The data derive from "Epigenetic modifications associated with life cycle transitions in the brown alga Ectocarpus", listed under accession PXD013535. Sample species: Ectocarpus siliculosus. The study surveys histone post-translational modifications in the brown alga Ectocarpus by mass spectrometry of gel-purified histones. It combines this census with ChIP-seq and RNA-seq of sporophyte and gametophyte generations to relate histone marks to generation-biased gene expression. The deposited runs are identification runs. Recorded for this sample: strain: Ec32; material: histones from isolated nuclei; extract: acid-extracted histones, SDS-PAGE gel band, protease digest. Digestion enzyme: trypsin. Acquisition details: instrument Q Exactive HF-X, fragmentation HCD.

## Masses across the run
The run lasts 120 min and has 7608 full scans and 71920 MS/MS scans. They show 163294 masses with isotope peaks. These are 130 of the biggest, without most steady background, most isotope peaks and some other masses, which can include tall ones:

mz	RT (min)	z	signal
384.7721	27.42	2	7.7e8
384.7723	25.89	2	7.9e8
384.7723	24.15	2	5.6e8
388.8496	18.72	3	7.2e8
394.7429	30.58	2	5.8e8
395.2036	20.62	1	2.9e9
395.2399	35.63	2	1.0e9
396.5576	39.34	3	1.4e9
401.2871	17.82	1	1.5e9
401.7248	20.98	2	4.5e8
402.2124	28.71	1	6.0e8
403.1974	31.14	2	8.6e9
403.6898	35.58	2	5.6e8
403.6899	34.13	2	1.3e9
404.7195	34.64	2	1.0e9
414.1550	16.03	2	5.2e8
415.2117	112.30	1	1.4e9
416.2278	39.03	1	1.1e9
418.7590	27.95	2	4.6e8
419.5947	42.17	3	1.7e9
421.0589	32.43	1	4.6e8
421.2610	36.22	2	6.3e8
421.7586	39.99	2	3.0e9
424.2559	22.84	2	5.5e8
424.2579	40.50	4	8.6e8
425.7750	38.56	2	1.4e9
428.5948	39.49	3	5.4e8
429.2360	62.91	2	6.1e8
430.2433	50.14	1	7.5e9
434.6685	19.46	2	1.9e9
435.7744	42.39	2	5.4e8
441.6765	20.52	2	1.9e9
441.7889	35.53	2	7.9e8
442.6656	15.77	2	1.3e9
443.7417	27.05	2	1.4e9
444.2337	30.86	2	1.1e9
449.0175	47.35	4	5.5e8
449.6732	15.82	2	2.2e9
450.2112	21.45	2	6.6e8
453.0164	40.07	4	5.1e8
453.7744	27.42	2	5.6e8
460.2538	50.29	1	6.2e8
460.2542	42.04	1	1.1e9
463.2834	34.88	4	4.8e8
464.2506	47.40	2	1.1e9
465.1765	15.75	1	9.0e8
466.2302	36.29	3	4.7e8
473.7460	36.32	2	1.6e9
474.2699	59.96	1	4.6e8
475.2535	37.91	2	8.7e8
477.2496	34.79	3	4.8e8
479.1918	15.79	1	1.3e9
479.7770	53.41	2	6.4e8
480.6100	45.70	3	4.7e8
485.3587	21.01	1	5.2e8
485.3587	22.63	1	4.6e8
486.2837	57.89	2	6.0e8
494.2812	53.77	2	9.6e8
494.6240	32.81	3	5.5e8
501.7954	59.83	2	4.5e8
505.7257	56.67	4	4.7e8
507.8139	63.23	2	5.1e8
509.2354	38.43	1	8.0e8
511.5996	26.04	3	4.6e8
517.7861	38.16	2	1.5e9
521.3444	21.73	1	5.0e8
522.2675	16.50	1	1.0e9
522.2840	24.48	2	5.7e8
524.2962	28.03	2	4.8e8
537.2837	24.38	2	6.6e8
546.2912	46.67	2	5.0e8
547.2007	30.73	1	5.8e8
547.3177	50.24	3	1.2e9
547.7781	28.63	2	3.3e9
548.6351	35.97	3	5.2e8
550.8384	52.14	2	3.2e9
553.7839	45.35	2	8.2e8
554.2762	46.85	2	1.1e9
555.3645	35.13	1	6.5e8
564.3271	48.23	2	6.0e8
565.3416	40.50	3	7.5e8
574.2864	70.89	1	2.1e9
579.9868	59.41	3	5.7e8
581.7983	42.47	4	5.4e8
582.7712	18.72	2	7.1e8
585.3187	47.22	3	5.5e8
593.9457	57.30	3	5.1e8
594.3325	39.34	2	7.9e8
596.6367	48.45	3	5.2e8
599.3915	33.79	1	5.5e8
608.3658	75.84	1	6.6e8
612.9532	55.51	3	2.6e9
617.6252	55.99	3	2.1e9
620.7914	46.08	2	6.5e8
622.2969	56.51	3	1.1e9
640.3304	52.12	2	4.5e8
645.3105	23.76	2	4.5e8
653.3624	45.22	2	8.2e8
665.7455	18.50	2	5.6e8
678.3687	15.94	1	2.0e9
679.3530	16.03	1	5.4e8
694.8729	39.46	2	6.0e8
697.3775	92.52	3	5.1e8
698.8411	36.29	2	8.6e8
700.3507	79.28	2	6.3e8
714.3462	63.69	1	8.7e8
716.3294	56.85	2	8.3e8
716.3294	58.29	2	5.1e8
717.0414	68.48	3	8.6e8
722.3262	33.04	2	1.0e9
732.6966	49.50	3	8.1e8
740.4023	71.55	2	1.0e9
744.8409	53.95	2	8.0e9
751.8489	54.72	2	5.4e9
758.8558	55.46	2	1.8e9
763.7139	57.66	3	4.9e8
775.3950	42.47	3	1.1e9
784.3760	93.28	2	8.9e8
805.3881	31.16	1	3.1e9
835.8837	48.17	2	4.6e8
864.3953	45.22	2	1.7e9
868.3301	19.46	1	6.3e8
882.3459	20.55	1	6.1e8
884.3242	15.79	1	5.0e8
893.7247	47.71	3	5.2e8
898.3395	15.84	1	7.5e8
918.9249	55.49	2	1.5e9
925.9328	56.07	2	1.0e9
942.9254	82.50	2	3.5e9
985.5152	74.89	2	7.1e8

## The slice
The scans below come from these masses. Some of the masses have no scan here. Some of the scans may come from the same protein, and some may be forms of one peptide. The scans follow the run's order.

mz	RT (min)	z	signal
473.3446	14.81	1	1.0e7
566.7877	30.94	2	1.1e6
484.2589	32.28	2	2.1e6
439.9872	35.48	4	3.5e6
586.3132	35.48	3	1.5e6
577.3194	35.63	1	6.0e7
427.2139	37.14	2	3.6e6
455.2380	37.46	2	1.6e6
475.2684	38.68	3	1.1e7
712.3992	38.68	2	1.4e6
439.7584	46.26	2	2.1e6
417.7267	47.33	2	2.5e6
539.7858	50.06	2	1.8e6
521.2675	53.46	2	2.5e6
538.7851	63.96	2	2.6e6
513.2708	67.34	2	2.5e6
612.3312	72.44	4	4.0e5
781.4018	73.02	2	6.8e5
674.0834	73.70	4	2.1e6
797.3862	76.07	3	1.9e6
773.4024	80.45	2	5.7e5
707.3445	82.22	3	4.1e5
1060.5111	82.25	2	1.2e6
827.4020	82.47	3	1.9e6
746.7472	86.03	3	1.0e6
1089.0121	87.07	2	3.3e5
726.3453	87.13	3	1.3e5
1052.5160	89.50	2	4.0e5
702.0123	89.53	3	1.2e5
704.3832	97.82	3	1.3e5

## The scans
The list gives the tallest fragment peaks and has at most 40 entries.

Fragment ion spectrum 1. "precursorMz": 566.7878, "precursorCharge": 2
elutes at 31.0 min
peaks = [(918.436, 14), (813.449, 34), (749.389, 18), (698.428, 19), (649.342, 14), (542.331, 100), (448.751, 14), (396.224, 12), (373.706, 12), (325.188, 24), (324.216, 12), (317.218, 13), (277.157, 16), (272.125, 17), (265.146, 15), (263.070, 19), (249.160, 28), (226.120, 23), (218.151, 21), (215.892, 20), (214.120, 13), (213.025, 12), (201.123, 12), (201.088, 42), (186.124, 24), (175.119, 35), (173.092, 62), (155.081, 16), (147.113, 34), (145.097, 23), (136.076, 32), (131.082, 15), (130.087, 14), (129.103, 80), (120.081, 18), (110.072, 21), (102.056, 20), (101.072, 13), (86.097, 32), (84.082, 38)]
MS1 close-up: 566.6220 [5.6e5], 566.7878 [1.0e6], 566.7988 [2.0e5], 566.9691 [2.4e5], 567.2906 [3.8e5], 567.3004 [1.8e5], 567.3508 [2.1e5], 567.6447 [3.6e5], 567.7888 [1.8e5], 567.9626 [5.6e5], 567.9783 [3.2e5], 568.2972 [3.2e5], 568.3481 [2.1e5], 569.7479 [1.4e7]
Best hit: ATM(+15.99)DGVPQVAK (prob. 99%)
What each peak is: 84.082: Imm-K-NH3, 101.072: Imm-Q, 129.103: y1-H2O, 130.087: y1-NH3, 145.097: a2, 147.113: y1, 155.081: b2-H2O, 173.092: b2, 201.123: y2-NH3, 218.151: y2, 272.125: DGV internal, 317.218: y3, 325.188: VPQ internal, 396.224: PQVA internal, 542.331: y5, 698.428: y7, 813.449: y8

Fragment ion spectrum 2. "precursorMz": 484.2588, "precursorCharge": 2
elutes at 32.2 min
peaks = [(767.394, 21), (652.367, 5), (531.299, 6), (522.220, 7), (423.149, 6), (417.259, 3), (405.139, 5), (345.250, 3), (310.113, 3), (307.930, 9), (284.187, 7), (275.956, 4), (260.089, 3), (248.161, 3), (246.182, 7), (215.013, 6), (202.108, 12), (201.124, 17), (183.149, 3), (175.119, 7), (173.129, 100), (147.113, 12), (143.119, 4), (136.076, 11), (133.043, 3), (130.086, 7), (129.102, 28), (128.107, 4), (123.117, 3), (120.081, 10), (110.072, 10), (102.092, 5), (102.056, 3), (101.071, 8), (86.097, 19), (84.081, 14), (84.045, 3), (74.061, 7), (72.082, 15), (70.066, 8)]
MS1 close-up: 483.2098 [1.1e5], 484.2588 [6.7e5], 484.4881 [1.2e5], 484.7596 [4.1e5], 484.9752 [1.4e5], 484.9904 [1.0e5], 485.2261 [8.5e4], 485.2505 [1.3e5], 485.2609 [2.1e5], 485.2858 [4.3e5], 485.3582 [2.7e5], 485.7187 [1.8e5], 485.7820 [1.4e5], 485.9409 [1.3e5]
Best hit: TVDGSYVVK (prob. 99%)
What each peak is: 72.082: Imm-V, 74.061: a1, 84.081: Imm-K-NH3, 129.102: y1-H2O, 130.086: y1-NH3, 136.076: Imm-Y, 147.113: y1, 173.129: a2, 201.124: b2, 246.182: y2, 260.089: DGS internal, 345.250: y3, 423.149: DGSY internal, 652.367: y6, 767.394: y7

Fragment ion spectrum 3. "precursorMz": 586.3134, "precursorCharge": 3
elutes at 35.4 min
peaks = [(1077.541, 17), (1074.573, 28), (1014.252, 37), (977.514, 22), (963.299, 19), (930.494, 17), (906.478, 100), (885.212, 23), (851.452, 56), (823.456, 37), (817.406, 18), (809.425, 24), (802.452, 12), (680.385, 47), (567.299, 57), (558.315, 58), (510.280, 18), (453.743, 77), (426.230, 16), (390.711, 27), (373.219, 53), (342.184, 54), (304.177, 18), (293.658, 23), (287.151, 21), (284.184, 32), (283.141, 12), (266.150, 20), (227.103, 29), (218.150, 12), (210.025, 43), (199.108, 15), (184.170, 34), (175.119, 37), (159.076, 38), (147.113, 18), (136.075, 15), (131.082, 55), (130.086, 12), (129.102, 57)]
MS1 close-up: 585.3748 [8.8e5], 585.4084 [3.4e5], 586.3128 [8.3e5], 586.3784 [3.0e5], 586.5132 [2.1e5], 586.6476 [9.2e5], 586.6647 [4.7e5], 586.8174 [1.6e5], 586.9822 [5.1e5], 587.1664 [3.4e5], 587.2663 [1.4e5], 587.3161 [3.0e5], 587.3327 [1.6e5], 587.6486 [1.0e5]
Best hit: FRPGQPPAPELGHPTR (prob. 99%)
What each peak is: 175.119: y1, 199.108: PT internal, 227.103: PE internal, 266.150: PPA internal, 283.141: PGQ internal, 287.151: b2-NH3, 293.658: b5²⁺, 304.177: b2, 342.184: b6²⁺, 373.219: y3, 390.711: b7²⁺, 426.230: b8²⁺, 453.743: y8²⁺, 510.280: y4, 567.299: y5, 680.385: y6, 809.425: y7, 823.456: a8, 851.452: b8, 906.478: y8, 930.494: b9-H2O, 977.514: y9, 1074.573: y10, 1077.541: b10

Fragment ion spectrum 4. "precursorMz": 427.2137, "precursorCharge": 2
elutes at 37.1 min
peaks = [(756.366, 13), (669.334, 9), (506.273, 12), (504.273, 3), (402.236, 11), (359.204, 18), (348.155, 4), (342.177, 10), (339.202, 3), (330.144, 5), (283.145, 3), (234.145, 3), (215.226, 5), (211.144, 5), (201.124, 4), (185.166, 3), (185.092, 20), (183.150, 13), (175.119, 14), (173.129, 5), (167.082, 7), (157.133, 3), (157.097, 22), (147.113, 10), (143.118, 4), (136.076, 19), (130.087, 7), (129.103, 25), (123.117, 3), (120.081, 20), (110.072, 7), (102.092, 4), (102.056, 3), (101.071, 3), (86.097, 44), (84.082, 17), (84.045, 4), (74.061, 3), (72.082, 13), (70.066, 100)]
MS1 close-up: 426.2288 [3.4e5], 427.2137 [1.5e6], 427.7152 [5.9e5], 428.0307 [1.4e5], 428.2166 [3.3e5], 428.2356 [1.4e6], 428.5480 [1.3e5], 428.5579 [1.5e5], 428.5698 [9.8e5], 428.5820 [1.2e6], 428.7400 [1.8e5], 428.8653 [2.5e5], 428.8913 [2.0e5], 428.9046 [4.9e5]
Best hit: PSYFPSR (prob. 99%)
What each peak is: 70.066: Imm-P, 120.081: Imm-F, 136.076: Imm-Y, 157.097: a2, 167.082: b2-H2O, 175.119: y1, 185.092: b2, 330.144: b3-H2O, 342.177: y3-NH3, 348.155: b3, 359.204: y3, 506.273: y4, 669.334: y5, 756.366: y6

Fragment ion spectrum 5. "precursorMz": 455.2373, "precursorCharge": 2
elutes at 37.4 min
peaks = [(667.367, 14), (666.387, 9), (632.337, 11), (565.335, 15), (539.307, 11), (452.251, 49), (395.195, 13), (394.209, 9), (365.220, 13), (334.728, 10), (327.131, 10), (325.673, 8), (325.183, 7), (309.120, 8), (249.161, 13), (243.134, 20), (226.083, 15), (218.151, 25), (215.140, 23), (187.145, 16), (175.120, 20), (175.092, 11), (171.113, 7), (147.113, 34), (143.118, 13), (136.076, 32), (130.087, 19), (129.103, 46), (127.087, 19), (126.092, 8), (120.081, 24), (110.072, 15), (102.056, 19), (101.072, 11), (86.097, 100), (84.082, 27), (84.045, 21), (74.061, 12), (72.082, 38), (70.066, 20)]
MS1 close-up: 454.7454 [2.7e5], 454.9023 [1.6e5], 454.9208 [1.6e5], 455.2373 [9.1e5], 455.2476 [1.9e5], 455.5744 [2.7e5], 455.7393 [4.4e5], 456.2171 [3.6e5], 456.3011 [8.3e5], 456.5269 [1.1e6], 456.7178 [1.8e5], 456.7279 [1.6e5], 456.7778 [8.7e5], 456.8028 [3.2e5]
Best hit: ENTLSFAK (prob. 98%)
What each peak is: 74.061: Imm-T, 84.045: Imm-E-H2O, 84.082: Imm-K-NH3, 86.097: Imm-L/I, 102.056: a1, 120.081: Imm-F, 129.103: y1-H2O, 130.087: y1-NH3, 147.113: y1, 187.145: TL-CO internal, 215.140: TL internal, 218.151: y2, 226.083: b2-H2O, 325.183: y6-NH3²⁺, 327.131: b3-H2O, 365.220: y3, 452.251: y4, 565.335: y5, 666.387: y6

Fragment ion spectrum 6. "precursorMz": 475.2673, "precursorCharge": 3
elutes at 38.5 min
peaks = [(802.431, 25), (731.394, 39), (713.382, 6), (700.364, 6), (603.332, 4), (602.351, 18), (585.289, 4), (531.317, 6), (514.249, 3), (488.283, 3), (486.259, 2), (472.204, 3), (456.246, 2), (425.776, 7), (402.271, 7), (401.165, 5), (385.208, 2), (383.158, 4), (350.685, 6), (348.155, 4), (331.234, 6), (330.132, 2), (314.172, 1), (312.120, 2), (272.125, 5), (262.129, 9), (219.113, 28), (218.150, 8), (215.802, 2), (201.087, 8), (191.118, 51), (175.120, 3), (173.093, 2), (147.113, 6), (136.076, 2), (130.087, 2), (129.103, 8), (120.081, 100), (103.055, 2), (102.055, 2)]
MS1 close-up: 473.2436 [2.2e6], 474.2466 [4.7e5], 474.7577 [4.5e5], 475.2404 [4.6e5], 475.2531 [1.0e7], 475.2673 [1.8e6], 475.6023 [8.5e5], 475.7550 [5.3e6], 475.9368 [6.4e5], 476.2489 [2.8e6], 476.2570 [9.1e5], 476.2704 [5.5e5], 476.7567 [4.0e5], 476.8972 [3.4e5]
Best hit: INKVPATPDEALR (prob. 90%)
What each peak is: 102.055: Imm-E, 175.120: y1, 350.685: y6²⁺, 488.283: y4, 585.289: y5-H2O, 700.364: y6
Likely also present: FAEAEALAK [z=2] - 147.113: y1, 218.150: y2, 219.113: b2, 331.234: y3, 348.155: b3, 402.271: y4, 531.317: y5, 602.351: y6, 731.394: y7, 802.431: y8

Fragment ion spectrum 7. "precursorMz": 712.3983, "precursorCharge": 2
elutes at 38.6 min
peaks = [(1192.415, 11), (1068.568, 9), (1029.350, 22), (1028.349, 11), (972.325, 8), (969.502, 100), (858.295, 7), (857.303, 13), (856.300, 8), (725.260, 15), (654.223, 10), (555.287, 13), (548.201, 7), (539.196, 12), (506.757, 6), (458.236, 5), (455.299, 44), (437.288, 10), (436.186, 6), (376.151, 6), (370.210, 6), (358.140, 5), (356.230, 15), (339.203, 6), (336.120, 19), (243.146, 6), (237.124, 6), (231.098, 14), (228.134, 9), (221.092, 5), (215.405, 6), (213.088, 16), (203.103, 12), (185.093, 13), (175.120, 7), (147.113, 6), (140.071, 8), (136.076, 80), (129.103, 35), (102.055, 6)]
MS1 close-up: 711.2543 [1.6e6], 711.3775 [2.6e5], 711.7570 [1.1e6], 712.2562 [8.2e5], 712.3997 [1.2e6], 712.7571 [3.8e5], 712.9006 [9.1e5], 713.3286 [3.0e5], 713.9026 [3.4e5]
Best hit: INKVPATPDEALR (prob. 90%)
What each peak is: 102.055: Imm-E, 175.120: y1, 228.134: b2, 339.203: b3-NH3, 356.230: b3, 437.288: b4-H2O, 455.299: b4, 969.502: y9, 1068.568: y10

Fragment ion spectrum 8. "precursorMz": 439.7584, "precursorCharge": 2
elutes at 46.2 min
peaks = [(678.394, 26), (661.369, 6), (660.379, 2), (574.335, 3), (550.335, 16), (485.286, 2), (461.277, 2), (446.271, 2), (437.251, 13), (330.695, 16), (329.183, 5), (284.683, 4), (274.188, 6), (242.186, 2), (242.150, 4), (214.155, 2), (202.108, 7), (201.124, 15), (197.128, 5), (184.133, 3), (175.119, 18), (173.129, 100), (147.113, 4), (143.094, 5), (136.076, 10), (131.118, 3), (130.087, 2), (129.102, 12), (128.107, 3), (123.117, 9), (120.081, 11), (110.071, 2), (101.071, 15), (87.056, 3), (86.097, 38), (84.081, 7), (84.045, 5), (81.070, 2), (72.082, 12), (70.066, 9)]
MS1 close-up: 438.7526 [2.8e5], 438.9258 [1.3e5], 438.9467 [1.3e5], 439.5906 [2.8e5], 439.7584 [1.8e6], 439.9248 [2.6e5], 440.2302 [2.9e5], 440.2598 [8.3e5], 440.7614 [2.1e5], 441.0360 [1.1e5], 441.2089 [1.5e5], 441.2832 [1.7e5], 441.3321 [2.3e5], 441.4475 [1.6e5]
Best hit: SIQLYVR (prob. 98%)
What each peak is: 72.082: Imm-V, 84.045: Imm-Q-NH3, 86.097: Imm-L/I, 101.071: Imm-Q, 136.076: Imm-Y, 173.129: a2, 175.119: y1, 201.124: b2, 214.155: IQ-CO internal, 242.150: IQ internal, 274.188: y2, 329.183: b3, 437.251: y3, 550.335: y4, 661.369: y5-NH3, 678.394: y5

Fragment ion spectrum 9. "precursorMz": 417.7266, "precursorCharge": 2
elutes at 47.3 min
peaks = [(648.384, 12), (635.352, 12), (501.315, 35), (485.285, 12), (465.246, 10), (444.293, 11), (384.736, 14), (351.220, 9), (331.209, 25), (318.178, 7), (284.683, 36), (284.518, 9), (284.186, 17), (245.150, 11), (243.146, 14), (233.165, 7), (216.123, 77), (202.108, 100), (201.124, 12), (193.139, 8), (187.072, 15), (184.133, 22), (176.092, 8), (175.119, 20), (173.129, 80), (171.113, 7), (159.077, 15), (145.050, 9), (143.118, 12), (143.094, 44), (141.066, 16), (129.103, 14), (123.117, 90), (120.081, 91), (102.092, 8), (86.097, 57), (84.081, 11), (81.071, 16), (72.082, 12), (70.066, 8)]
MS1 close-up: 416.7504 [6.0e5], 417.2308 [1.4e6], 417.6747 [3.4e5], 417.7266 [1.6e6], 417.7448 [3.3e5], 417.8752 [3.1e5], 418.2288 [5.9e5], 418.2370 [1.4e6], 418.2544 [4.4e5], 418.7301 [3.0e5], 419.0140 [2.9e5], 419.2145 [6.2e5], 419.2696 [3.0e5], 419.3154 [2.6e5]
Best hit: ADFGIGVR (prob. 90%)
What each peak is: 72.082: Imm-V, 86.097: Imm-L/I, 120.081: Imm-F, 159.077: a2, 175.119: y1, 187.072: b2, 331.209: y3, 444.293: y4, 501.315: y5, 648.384: y6

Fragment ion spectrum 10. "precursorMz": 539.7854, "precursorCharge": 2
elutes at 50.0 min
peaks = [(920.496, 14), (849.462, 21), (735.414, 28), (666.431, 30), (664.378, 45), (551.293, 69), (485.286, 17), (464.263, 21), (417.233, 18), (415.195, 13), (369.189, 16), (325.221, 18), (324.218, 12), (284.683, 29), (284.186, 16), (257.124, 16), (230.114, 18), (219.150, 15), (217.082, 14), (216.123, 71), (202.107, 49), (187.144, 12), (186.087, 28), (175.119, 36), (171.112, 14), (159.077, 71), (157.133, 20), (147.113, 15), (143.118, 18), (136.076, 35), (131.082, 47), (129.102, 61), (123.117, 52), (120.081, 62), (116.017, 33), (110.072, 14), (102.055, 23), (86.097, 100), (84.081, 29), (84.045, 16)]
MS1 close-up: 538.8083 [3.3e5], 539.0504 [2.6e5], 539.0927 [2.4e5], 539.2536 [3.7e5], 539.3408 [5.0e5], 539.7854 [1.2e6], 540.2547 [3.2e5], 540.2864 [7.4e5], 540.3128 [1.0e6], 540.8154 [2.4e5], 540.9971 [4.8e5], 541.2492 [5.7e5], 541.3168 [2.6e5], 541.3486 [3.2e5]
Best hit: SAANALSAAFR (prob. 99%)
What each peak is: 86.097: Imm-L/I, 120.081: Imm-F, 131.082: a2, 159.077: b2, 175.119: y1, 186.087: AN internal, 230.114: b3, 257.124: AAN internal, 415.195: b5, 464.263: y4, 551.293: y5, 664.378: y6, 735.414: y7, 849.462: y8, 920.496: y9

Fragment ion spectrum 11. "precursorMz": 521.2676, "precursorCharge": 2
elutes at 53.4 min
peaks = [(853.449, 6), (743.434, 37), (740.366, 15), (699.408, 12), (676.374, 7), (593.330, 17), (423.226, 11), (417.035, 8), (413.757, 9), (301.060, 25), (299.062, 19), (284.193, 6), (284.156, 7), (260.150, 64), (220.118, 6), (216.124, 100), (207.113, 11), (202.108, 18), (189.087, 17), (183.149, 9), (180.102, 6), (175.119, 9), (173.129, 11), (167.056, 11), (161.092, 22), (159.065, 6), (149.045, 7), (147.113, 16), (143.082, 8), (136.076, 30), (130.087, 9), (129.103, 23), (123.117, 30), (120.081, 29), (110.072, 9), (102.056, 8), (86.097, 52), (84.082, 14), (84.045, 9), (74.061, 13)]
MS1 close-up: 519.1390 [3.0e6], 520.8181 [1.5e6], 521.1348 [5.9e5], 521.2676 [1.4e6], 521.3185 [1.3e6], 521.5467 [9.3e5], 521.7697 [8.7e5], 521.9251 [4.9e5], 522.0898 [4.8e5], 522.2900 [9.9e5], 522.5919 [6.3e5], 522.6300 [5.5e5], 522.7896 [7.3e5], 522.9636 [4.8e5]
Best hit: TSLM(+15.99)GIFEK (prob. 99%)
What each peak is: 74.061: a1, 84.045: Imm-E-H2O, 84.082: Imm-K-NH3, 86.097: Imm-L/I, 102.056: Imm-E, 120.081: Imm-F, 129.103: y1-H2O, 130.087: y1-NH3, 147.113: y1, 161.092: a2, 189.087: b2, 423.226: y3, 593.330: y5, 740.366: y6, 853.449: y7

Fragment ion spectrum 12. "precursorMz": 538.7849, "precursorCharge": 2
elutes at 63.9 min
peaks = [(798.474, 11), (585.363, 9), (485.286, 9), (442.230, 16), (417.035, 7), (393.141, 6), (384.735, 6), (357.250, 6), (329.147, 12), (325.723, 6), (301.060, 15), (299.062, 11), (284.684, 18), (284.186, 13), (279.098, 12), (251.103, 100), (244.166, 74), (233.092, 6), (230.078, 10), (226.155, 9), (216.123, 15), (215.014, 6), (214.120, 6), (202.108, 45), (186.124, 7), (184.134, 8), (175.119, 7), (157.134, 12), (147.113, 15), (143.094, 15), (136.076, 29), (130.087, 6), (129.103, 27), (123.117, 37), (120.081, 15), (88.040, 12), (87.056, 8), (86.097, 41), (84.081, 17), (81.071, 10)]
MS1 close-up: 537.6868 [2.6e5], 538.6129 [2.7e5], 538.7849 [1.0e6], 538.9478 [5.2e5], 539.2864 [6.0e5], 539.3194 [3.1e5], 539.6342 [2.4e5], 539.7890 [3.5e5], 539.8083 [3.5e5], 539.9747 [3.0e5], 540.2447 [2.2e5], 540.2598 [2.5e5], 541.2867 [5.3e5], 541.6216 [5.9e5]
Best hit: DYNVDLIPK (prob. 99%)
What each peak is: 84.081: Imm-K-NH3, 86.097: Imm-L/I, 87.056: Imm-N, 88.040: a1, 129.103: y1-H2O, 130.087: y1-NH3, 136.076: Imm-Y, 147.113: y1, 186.124: NV-CO internal, 214.120: NV internal, 226.155: y2-H2O, 244.166: y2, 251.103: a2, 279.098: b2, 329.147: NVD internal, 357.250: y3, 393.141: b3, 442.230: NVDL internal, 585.363: y5, 798.474: y7

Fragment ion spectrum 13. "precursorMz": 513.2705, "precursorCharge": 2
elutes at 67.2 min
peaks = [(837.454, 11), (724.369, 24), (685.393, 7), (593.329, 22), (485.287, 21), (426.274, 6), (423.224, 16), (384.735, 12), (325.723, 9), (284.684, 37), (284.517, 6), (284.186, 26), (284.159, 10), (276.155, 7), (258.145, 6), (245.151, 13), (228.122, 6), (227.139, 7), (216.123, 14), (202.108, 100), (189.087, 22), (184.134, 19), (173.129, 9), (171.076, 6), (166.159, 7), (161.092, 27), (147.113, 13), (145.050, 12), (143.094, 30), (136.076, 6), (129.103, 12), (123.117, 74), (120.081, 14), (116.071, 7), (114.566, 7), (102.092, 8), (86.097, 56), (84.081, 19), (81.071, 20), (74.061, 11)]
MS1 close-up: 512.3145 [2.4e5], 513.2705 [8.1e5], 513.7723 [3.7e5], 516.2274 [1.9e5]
Against scan 11, this peptide measures about 15.99 Da lighter. Recurring here: scan 11's b2, y1, y3 and y5. Moved by the same mass: scan 11's y6 to 724.369, y7 to 837.454.
Best hit: TSLMGIFEK (prob. 99%)
What each peak is: 74.061: a1, 84.081: Imm-K-NH3, 86.097: Imm-L/I, 120.081: Imm-F, 129.103: y1-H2O, 147.113: y1, 161.092: a2, 171.076: b2-H2O, 189.087: b2, 258.145: y2-H2O, 276.155: y2, 284.159: b3-H2O, 423.224: y3, 593.329: y5, 724.369: y6, 837.454: y7

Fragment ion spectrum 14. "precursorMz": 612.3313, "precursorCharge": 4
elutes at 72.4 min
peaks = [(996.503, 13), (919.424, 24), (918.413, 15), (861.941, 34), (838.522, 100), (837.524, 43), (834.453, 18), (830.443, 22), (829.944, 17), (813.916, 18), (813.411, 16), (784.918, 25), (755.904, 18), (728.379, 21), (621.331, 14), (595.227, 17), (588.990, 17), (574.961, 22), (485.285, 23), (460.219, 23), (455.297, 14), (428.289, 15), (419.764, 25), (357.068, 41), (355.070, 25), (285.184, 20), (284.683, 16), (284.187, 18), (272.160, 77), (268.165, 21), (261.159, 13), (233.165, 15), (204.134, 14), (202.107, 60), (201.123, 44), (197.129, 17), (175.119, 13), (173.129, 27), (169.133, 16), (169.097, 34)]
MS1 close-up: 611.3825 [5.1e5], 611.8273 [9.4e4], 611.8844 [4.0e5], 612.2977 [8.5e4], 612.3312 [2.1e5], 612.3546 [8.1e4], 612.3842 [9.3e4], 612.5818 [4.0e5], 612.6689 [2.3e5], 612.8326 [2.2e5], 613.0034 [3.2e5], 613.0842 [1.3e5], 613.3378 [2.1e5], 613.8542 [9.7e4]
Best hit: INKVPATPDEALRTSLM(+15.99)GIFEK (prob. 60%)
What each peak is: 268.165: b5-NH3²⁺, 455.297: b4, 574.961: y15³⁺, 755.904: y13²⁺, 813.411: y14²⁺, 813.916: y14²⁺ M+1, 829.944: y15-CH4SO²⁺, 830.443: y15-CH4SO²⁺ M+1, 861.941: y15²⁺, 996.503: y18²⁺

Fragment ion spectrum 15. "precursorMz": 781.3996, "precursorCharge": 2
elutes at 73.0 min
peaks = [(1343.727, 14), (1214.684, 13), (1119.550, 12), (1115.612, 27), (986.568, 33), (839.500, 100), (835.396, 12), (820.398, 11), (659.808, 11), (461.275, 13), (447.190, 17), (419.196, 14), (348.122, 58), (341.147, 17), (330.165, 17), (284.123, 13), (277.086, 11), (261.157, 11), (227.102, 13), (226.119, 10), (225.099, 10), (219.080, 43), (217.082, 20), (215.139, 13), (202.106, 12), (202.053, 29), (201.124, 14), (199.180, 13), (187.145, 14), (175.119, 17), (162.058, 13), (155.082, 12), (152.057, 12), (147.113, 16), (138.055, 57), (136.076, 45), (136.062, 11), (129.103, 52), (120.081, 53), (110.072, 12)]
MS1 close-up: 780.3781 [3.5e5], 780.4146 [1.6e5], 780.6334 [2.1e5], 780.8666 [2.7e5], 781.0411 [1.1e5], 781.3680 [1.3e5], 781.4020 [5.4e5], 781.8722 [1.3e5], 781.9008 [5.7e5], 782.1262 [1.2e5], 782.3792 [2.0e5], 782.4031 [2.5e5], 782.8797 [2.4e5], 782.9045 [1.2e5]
Best hit: AM(+15.99)EVEFPPLASLNK (prob. 99%)
What each peak is: 120.081: Imm-F, 129.103: y1-H2O, 147.113: y1, 155.082: b2-CH4SO, 201.124: SL internal, 219.080: b2, 261.157: y2, 277.086: M(+15.99)E internal, 284.123: b3-CH4SO, 348.122: b3, 419.196: a4, 447.190: b4, 461.275: y4, 839.500: y8, 986.568: y9, 1115.612: y10, 1214.684: y11, 1343.727: y12

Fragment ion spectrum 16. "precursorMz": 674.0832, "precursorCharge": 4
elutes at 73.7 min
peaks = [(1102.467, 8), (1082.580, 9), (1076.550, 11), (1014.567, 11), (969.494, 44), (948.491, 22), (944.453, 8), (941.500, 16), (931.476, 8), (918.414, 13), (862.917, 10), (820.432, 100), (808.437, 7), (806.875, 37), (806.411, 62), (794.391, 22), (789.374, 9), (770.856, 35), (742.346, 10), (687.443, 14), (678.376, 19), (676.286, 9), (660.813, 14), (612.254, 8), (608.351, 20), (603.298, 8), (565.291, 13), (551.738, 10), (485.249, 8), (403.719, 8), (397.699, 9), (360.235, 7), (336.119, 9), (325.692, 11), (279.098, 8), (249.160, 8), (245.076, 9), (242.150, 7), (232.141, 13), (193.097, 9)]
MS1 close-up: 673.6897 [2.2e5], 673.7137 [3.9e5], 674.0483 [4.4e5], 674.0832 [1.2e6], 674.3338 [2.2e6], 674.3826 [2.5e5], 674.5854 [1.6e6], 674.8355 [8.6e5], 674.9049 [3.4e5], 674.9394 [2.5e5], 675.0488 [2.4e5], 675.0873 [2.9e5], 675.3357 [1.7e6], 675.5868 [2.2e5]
Best hit: FRNFLQYLAGYDEQQPDTFKGR (prob. 99%)
What each peak is: 232.141: y2, 242.150: LQ internal, 245.076: DE internal, 279.098: YD internal, 336.119: GYD internal, 360.235: y3, 403.719: b6²⁺, 485.249: b7²⁺, 565.291: b4, 603.298: y10²⁺, 608.351: y5, 660.813: y11²⁺, 678.376: b5, 742.346: y12²⁺, 770.856: y13²⁺, 820.432: y7, 862.917: y15²⁺, 941.500: a7, 944.453: y16²⁺, 948.491: y8, 969.494: b7, 1076.550: y9, 1082.580: b8

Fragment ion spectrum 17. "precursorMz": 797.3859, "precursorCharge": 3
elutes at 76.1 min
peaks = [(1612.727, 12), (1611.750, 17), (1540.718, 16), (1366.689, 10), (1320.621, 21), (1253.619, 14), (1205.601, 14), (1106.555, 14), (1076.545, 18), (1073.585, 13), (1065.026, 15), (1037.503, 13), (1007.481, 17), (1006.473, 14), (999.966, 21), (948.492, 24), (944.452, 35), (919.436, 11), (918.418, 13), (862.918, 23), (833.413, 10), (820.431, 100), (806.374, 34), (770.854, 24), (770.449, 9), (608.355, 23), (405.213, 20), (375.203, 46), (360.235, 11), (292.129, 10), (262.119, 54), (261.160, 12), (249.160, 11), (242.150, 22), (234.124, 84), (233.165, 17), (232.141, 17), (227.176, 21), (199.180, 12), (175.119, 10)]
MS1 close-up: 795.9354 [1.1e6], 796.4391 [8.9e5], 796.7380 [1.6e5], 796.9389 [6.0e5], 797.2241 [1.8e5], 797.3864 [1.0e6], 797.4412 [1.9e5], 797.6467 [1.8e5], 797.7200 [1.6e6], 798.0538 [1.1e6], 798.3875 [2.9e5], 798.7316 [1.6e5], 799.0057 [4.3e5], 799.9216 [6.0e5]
Compared with scan 16, the neutral mass is about 303.17 Da lighter. Shared peaks include that scan's y3, y5, y7, y8, y9, y13²⁺, y15²⁺ and y16²⁺. Shifted by that mass: that scan's b4 to 262.119 (b2 here), b5 to 375.203 (b3 here).
Best hit: NFLQYLAGYDEQQPDTFKGR (prob. 99%)
What each peak is: 175.119: y1, 232.141: y2, 233.165: FL-CO internal, 234.124: a2, 242.150: LQ internal, 261.160: FL internal, 262.119: b2, 292.129: QY internal, 360.235: y3, 375.203: b3, 405.213: LQY internal, 608.355: y5, 770.854: y13²⁺, 806.374: y14²⁺, 820.431: y7, 833.413: b7-NH3, 862.918: y15²⁺, 944.452: y16²⁺, 948.492: y8, 999.966: y17-NH3²⁺, 1065.026: y18²⁺, 1076.545: y9, 1205.601: y10, 1320.621: y11, 1540.718: y13, 1611.750: y14

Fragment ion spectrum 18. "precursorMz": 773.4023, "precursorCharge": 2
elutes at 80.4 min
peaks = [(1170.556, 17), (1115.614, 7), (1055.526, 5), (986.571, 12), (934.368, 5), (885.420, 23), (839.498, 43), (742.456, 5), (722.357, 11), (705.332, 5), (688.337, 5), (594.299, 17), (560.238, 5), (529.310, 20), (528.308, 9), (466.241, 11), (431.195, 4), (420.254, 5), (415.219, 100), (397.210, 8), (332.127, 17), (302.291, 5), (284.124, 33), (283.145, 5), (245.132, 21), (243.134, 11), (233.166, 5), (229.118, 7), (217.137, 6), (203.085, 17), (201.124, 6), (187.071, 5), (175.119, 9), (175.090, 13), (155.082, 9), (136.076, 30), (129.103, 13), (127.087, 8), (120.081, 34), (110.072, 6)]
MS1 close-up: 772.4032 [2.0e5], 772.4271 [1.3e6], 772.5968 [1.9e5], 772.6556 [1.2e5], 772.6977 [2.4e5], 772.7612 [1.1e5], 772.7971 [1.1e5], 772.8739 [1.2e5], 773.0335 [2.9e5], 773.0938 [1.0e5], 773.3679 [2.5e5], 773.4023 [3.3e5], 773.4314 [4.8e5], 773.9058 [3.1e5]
Compared with scan 15, the neutral mass is about 15.99 Da lighter. Shared peaks include that scan's y8, y9 and y10. Shifted by that mass: that scan's b2 to 203.085, b3 to 332.127, b4 to 431.195.
Best hit: AMEVEFPPLASLNK (prob. 90%)
What each peak is: 120.081: Imm-F, 129.103: y1-H2O, 175.090: a2, 203.085: b2, 332.127: b3, 420.254: y8²⁺, 431.195: b4, 560.238: b5, 742.456: y7, 839.498: y8, 986.571: y9, 1115.614: y10

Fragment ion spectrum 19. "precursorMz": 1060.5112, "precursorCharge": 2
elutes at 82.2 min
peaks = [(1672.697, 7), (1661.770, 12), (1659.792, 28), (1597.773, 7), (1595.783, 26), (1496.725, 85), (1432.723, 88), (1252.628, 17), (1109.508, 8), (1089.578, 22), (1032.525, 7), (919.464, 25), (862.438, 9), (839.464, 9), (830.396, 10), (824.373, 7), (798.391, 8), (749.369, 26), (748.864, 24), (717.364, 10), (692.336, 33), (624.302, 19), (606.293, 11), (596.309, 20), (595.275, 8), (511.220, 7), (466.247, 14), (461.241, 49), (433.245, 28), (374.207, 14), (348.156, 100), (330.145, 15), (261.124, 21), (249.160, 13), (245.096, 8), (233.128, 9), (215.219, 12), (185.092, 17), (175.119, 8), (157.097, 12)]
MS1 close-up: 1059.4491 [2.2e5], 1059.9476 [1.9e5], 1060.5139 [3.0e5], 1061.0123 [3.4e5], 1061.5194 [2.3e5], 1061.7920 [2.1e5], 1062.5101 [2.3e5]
Best hit: SPYIYPM(+15.99)YGLGGLPEGFSR (prob. 99%)
What each peak is: 157.097: a2, 175.119: y1, 185.092: b2, 233.128: PY-CO internal, 245.096: PM(+15.99) internal, 261.124: PY internal, 330.145: b3-H2O, 348.156: b3, 374.207: PYI internal, 433.245: a4, 461.241: b4, 466.247: y4, 596.309: a5, 606.293: b5-H2O, 624.302: b5, 692.336: y6, 748.864: y14²⁺, 749.369: y14²⁺ M+1, 830.396: y15²⁺, 862.438: y8, 919.464: y9, 1089.578: y11, 1252.628: y12, 1432.723: y14-CH4SO, 1496.725: y14, 1595.783: y15-CH4SO, 1659.792: y15

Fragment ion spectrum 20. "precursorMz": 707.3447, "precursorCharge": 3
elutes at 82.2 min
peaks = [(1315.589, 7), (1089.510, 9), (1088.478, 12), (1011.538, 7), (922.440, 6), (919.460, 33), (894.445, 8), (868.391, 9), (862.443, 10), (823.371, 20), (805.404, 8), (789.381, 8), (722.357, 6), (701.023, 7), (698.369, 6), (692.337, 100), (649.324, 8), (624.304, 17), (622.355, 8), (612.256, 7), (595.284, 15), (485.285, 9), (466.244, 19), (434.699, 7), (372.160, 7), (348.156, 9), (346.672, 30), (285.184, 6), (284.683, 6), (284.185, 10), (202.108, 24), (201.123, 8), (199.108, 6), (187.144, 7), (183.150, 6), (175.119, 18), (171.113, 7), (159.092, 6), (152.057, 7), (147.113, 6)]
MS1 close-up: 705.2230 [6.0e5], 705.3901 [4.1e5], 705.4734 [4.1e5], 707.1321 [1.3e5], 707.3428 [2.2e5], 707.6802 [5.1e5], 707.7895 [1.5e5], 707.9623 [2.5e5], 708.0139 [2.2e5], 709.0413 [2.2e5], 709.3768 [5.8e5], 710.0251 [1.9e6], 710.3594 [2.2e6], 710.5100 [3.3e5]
Same neutral mass as scan 19, at another charge and at about the same time. The peaks in common include scan 19's b3, b5, y1, y4, y6, y8 and y9.
Best hit: SPYIYPM(+15.99)YGLGGLPEGFSR (prob. 99%)
What each peak is: 171.113: GL internal, 175.119: y1, 346.672: y6²⁺, 348.156: b3, 466.244: y4, 595.284: y5, 624.304: b5, 692.337: y6, 862.443: y8, 868.391: b7, 919.460: y9, 1088.478: b9

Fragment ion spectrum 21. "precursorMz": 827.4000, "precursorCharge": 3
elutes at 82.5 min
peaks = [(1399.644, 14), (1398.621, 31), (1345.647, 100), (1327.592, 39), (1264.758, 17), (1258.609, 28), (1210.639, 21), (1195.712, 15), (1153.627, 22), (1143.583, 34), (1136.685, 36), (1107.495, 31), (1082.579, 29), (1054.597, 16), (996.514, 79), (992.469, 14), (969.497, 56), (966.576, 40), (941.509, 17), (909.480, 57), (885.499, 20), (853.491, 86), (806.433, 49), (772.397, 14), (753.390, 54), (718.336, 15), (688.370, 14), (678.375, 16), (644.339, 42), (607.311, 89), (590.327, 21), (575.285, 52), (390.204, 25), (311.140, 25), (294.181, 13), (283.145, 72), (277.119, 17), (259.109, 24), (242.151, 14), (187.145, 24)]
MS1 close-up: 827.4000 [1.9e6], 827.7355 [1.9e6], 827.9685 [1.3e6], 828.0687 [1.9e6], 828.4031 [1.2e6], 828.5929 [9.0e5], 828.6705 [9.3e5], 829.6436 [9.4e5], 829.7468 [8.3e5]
Relative to scan 16, this peptide measures about 213.13 Da lighter. Recurring here: that scan's b5, b7 and b8. Moved by the same mass: scan 16's y7 to 607.311 (y5 here).
Best hit: FRNFLQYLAGYDEQQPDTFK (prob. 99%)
What each peak is: 242.151: LAG internal, 283.145: b4²⁺, 294.181: y2, 607.311: y5, 678.375: b5, 718.336: y6-NH3, 806.433: b6, 969.497: b7, 992.469: y8, 1082.579: b8, 1107.495: y9, 1153.627: b9, 1210.639: b10, 1327.592: y11, 1398.621: y12

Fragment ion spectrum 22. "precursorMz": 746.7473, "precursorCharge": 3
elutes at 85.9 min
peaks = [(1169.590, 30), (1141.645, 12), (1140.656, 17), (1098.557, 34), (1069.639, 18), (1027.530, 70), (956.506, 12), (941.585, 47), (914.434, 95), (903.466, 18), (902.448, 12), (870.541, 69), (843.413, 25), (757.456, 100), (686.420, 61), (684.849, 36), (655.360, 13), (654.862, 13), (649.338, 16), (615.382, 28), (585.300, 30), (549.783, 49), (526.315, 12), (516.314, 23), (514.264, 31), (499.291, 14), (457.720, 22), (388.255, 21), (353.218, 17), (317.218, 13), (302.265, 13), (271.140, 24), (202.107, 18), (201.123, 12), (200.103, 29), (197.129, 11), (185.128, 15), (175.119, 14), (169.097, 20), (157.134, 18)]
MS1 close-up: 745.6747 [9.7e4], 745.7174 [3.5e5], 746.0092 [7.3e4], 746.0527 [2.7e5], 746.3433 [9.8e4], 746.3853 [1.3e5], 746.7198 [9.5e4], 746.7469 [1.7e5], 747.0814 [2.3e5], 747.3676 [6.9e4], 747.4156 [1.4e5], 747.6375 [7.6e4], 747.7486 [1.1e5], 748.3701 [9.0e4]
Best hit: KGPPANYDAIAAQAIAAVQAGLK (prob. 99%)
What each peak is: 157.134: AI-CO internal, 169.097: b2-NH3, 185.128: AI internal, 200.103: AQ internal, 271.140: AAQ internal, 317.218: y3, 388.255: y4, 457.720: b9²⁺, 499.291: y5-NH3, 514.264: b10²⁺, 516.314: y5, 549.783: b11²⁺, 585.300: b12²⁺, 615.382: y6, 684.849: b14²⁺, 686.420: y7, 757.456: y8, 870.541: y9, 914.434: b9, 941.585: y10, 1069.639: y11, 1098.557: b11, 1169.590: b12

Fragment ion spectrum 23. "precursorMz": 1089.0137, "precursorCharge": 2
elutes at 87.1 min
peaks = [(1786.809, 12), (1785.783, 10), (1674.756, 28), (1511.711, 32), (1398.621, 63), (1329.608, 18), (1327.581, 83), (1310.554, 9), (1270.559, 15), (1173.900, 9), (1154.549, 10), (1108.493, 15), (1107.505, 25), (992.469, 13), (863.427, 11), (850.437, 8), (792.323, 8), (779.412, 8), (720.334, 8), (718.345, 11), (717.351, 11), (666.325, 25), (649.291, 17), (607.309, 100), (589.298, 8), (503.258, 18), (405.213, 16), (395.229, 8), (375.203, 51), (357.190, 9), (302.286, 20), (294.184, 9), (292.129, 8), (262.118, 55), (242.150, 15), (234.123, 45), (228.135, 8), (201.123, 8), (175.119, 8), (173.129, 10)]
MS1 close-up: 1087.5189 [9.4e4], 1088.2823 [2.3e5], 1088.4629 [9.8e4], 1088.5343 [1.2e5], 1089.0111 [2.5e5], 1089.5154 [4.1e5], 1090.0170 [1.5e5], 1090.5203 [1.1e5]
Compared with scan 17, this peptide measures about 213.12 Da lighter. Recurring here: scan 17's b2 and b3. Shifted by that mass: scan 17's y5 to 395.229 (y3 here), y7 to 607.309 (y5 here), y9 to 863.427 (y7 here), y10 to 992.469 (y8 here), y11 to 1107.505 (y9 here).
Best hit: NFLQYLAGYDEQQPDTFK (prob. 99%)
What each peak is: 234.123: a2, 242.150: LQ internal, 262.118: b2, 292.129: QY internal, 294.184: y2, 357.190: b3-H2O, 375.203: b3, 395.229: y3, 405.213: LQY internal, 503.258: b4, 589.298: y5-H2O, 607.309: y5, 649.291: b5-NH3, 666.325: b5, 717.351: y6-H2O, 718.345: y6-NH3, 779.412: b6, 850.437: b7, 863.427: y7, 992.469: y8, 1107.505: y9, 1270.559: y10, 1310.554: y11-NH3, 1327.581: y11, 1398.621: y12, 1511.711: y13, 1674.756: y14, 1785.783: y15-NH3

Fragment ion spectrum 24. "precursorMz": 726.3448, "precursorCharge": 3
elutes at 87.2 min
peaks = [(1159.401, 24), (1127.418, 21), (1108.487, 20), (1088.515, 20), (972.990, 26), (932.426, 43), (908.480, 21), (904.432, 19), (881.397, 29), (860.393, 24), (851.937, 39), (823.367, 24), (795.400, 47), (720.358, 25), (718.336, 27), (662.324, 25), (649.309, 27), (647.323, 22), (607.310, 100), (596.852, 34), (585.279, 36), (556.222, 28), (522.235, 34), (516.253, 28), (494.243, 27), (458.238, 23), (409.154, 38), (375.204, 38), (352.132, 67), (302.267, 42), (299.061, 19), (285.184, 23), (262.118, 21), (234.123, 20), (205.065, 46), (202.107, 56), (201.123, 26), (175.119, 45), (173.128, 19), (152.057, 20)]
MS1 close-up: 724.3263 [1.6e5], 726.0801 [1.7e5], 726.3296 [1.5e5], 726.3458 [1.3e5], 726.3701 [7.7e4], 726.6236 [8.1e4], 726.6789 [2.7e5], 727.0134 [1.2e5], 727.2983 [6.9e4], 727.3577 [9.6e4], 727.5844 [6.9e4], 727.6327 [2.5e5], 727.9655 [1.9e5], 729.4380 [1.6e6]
Same neutral mass as scan 23, in a different charge state and at about the same time. The peaks in common include scan 23's b2, b3 and y5.
Best hit: NFLQYLAGYDEQQPDTFK (prob. 60%)
What each peak is: 234.123: a2, 262.118: b2, 375.204: b3, 607.310: y5, 649.309: b5-NH3, 718.336: y6-NH3

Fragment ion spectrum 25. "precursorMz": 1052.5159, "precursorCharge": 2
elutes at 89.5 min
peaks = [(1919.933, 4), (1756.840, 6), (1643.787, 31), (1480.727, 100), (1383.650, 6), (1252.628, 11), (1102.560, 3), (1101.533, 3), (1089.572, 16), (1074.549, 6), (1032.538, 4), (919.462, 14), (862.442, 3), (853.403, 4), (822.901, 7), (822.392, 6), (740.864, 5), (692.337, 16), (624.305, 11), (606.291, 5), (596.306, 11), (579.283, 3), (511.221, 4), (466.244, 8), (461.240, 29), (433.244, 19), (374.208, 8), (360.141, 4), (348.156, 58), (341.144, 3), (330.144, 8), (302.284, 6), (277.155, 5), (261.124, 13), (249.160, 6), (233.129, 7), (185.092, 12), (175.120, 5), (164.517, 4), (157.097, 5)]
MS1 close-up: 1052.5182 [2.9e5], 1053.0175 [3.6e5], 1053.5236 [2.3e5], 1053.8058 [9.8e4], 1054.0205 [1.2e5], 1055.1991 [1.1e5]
Relative to scan 19, this peptide measures about 15.99 Da lighter. Recurring here: that scan's b5, y1, y4, y6, y8, y9, y11 and y12. Moved by the same mass, divided by the ion's charge: scan 19's y14 to 1480.727, y14²⁺ to 740.864, y15 to 1643.787, y15²⁺ to 822.392.
Best hit: SPYIYPMYGLGGLPEGFSR (prob. 99%)
What each peak is: 157.097: a2, 175.120: y1, 185.092: b2, 233.129: PY-CO internal, 249.160: YI-CO internal, 261.124: PY internal, 277.155: YI internal, 330.144: b3-H2O, 348.156: b3, 374.208: PYI internal, 433.244: a4, 461.240: b4, 466.244: y4, 596.306: a5, 606.291: b5-H2O, 624.305: b5, 692.337: y6, 740.864: y14²⁺, 822.392: y15²⁺, 862.442: y8, 919.462: y9, 1032.538: y10, 1089.572: y11, 1252.628: y12, 1383.650: y13, 1480.727: y14, 1643.787: y15, 1919.933: y17

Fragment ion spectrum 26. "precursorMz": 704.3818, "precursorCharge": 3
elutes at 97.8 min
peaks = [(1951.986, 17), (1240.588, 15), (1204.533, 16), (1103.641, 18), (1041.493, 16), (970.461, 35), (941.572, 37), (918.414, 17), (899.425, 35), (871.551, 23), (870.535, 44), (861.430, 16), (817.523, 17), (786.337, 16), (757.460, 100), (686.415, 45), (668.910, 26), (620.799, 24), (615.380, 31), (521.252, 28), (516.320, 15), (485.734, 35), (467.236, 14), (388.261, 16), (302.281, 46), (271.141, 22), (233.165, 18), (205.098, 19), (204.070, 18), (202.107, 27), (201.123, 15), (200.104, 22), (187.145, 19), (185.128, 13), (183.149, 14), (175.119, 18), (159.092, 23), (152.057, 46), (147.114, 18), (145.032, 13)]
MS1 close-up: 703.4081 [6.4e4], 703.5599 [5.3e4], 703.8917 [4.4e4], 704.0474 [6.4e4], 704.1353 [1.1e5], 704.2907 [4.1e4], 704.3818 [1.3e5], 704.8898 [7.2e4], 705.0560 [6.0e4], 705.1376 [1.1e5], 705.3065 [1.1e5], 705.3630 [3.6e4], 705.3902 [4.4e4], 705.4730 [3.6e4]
Best hit: GPPANYDAIAAQAIAAVQAGLK at M+1 (prob. 99%)
What each peak is: 147.114: y1, 185.128: AI internal, 200.104: AQ internal, 271.141: AAQ internal, 388.261: y4, 516.320: y5, 615.380: y6, 686.415: y7, 757.460: y8, 786.337: b8, 870.535: y9, 899.425: b9, 941.572: y10, 970.461: b10, 1041.493: b11, 1240.588: b13

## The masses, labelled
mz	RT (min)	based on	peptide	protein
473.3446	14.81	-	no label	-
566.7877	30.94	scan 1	ATM(+15.99)DGVPQVAK	GDIC1
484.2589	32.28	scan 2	TVDGSYVVK	GDIC1
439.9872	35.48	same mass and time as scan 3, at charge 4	FRPGQPPAPELGHPTR	GDIC1
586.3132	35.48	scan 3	FRPGQPPAPELGHPTR	GDIC1
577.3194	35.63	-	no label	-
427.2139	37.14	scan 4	PSYFPSR	GDIC1
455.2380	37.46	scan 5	ENTLSFAK	DUF1995 domain-containing protein (D7G642)
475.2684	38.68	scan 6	INKVPATPDEALR	GDIC1
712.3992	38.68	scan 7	INKVPATPDEALR	GDIC1
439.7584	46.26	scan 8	SIQLYVR	GDIC1
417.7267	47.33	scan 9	ADFGIGVR	DUF1995 domain-containing protein (D7G642)
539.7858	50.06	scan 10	SAANALSAAFR	DUF1995 domain-containing protein (D7G642)
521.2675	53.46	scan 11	TSLM(+15.99)GIFEK	GDIC1
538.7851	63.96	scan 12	DYNVDLIPK	GDIC1
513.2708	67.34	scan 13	TSLMGIFEK	GDIC1
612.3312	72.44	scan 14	INKVPATPDEALRTSLM(+15.99)GIFEK (uncertain)	GDIC1, if the peptide is right
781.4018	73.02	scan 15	AM(+15.99)EVEFPPLASLNK	DUF1995 domain-containing protein (D7G642)
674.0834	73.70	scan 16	FRNFLQYLAGYDEQQPDTFKGR	GDIC1
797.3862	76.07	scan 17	NFLQYLAGYDEQQPDTFKGR	GDIC1
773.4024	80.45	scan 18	AMEVEFPPLASLNK	DUF1995 domain-containing protein (D7G642)
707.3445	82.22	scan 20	SPYIYPM(+15.99)YGLGGLPEGFSR	GDIC1
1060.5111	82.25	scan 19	SPYIYPM(+15.99)YGLGGLPEGFSR	GDIC1
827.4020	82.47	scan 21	FRNFLQYLAGYDEQQPDTFK	GDIC1
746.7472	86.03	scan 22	KGPPANYDAIAAQAIAAVQAGLK	DUF1995 domain-containing protein (D7G642)
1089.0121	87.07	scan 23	NFLQYLAGYDEQQPDTFK	GDIC1
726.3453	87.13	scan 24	NFLQYLAGYDEQQPDTFK (uncertain)	GDIC1, if the peptide is right
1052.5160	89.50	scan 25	SPYIYPMYGLGGLPEGFSR	GDIC1
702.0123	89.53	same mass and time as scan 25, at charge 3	SPYIYPMYGLGGLPEGFSR	GDIC1
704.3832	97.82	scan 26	GPPANYDAIAAQAIAAVQAGLK at M+1	DUF1995 domain-containing protein (D7G642)

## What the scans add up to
- Scans 1, 2, 3, 4, 6, 7, 8, 11, 12, 13, 16, 17, 19, 20, 21, 23 and 25: 13 peptides of Rab GDP dissociation inhibitor (GDIC1, D8LRP8). These scans cover residues 84-108, 133-141, 145-166, 169-190, 237-243, 251-269, 300-310 and 318-324 of its 477 residues. Scans 14 and 24 may belong here too.
- Scans 5, 9, 10, 15, 18, 22 and 26: 6 peptides of DUF1995 domain-containing protein (Esi_0071_0071, D7G642). These scans cover residues 74-96, 101-114, 128-135, 158-165 and 277-287 of its 293 residues.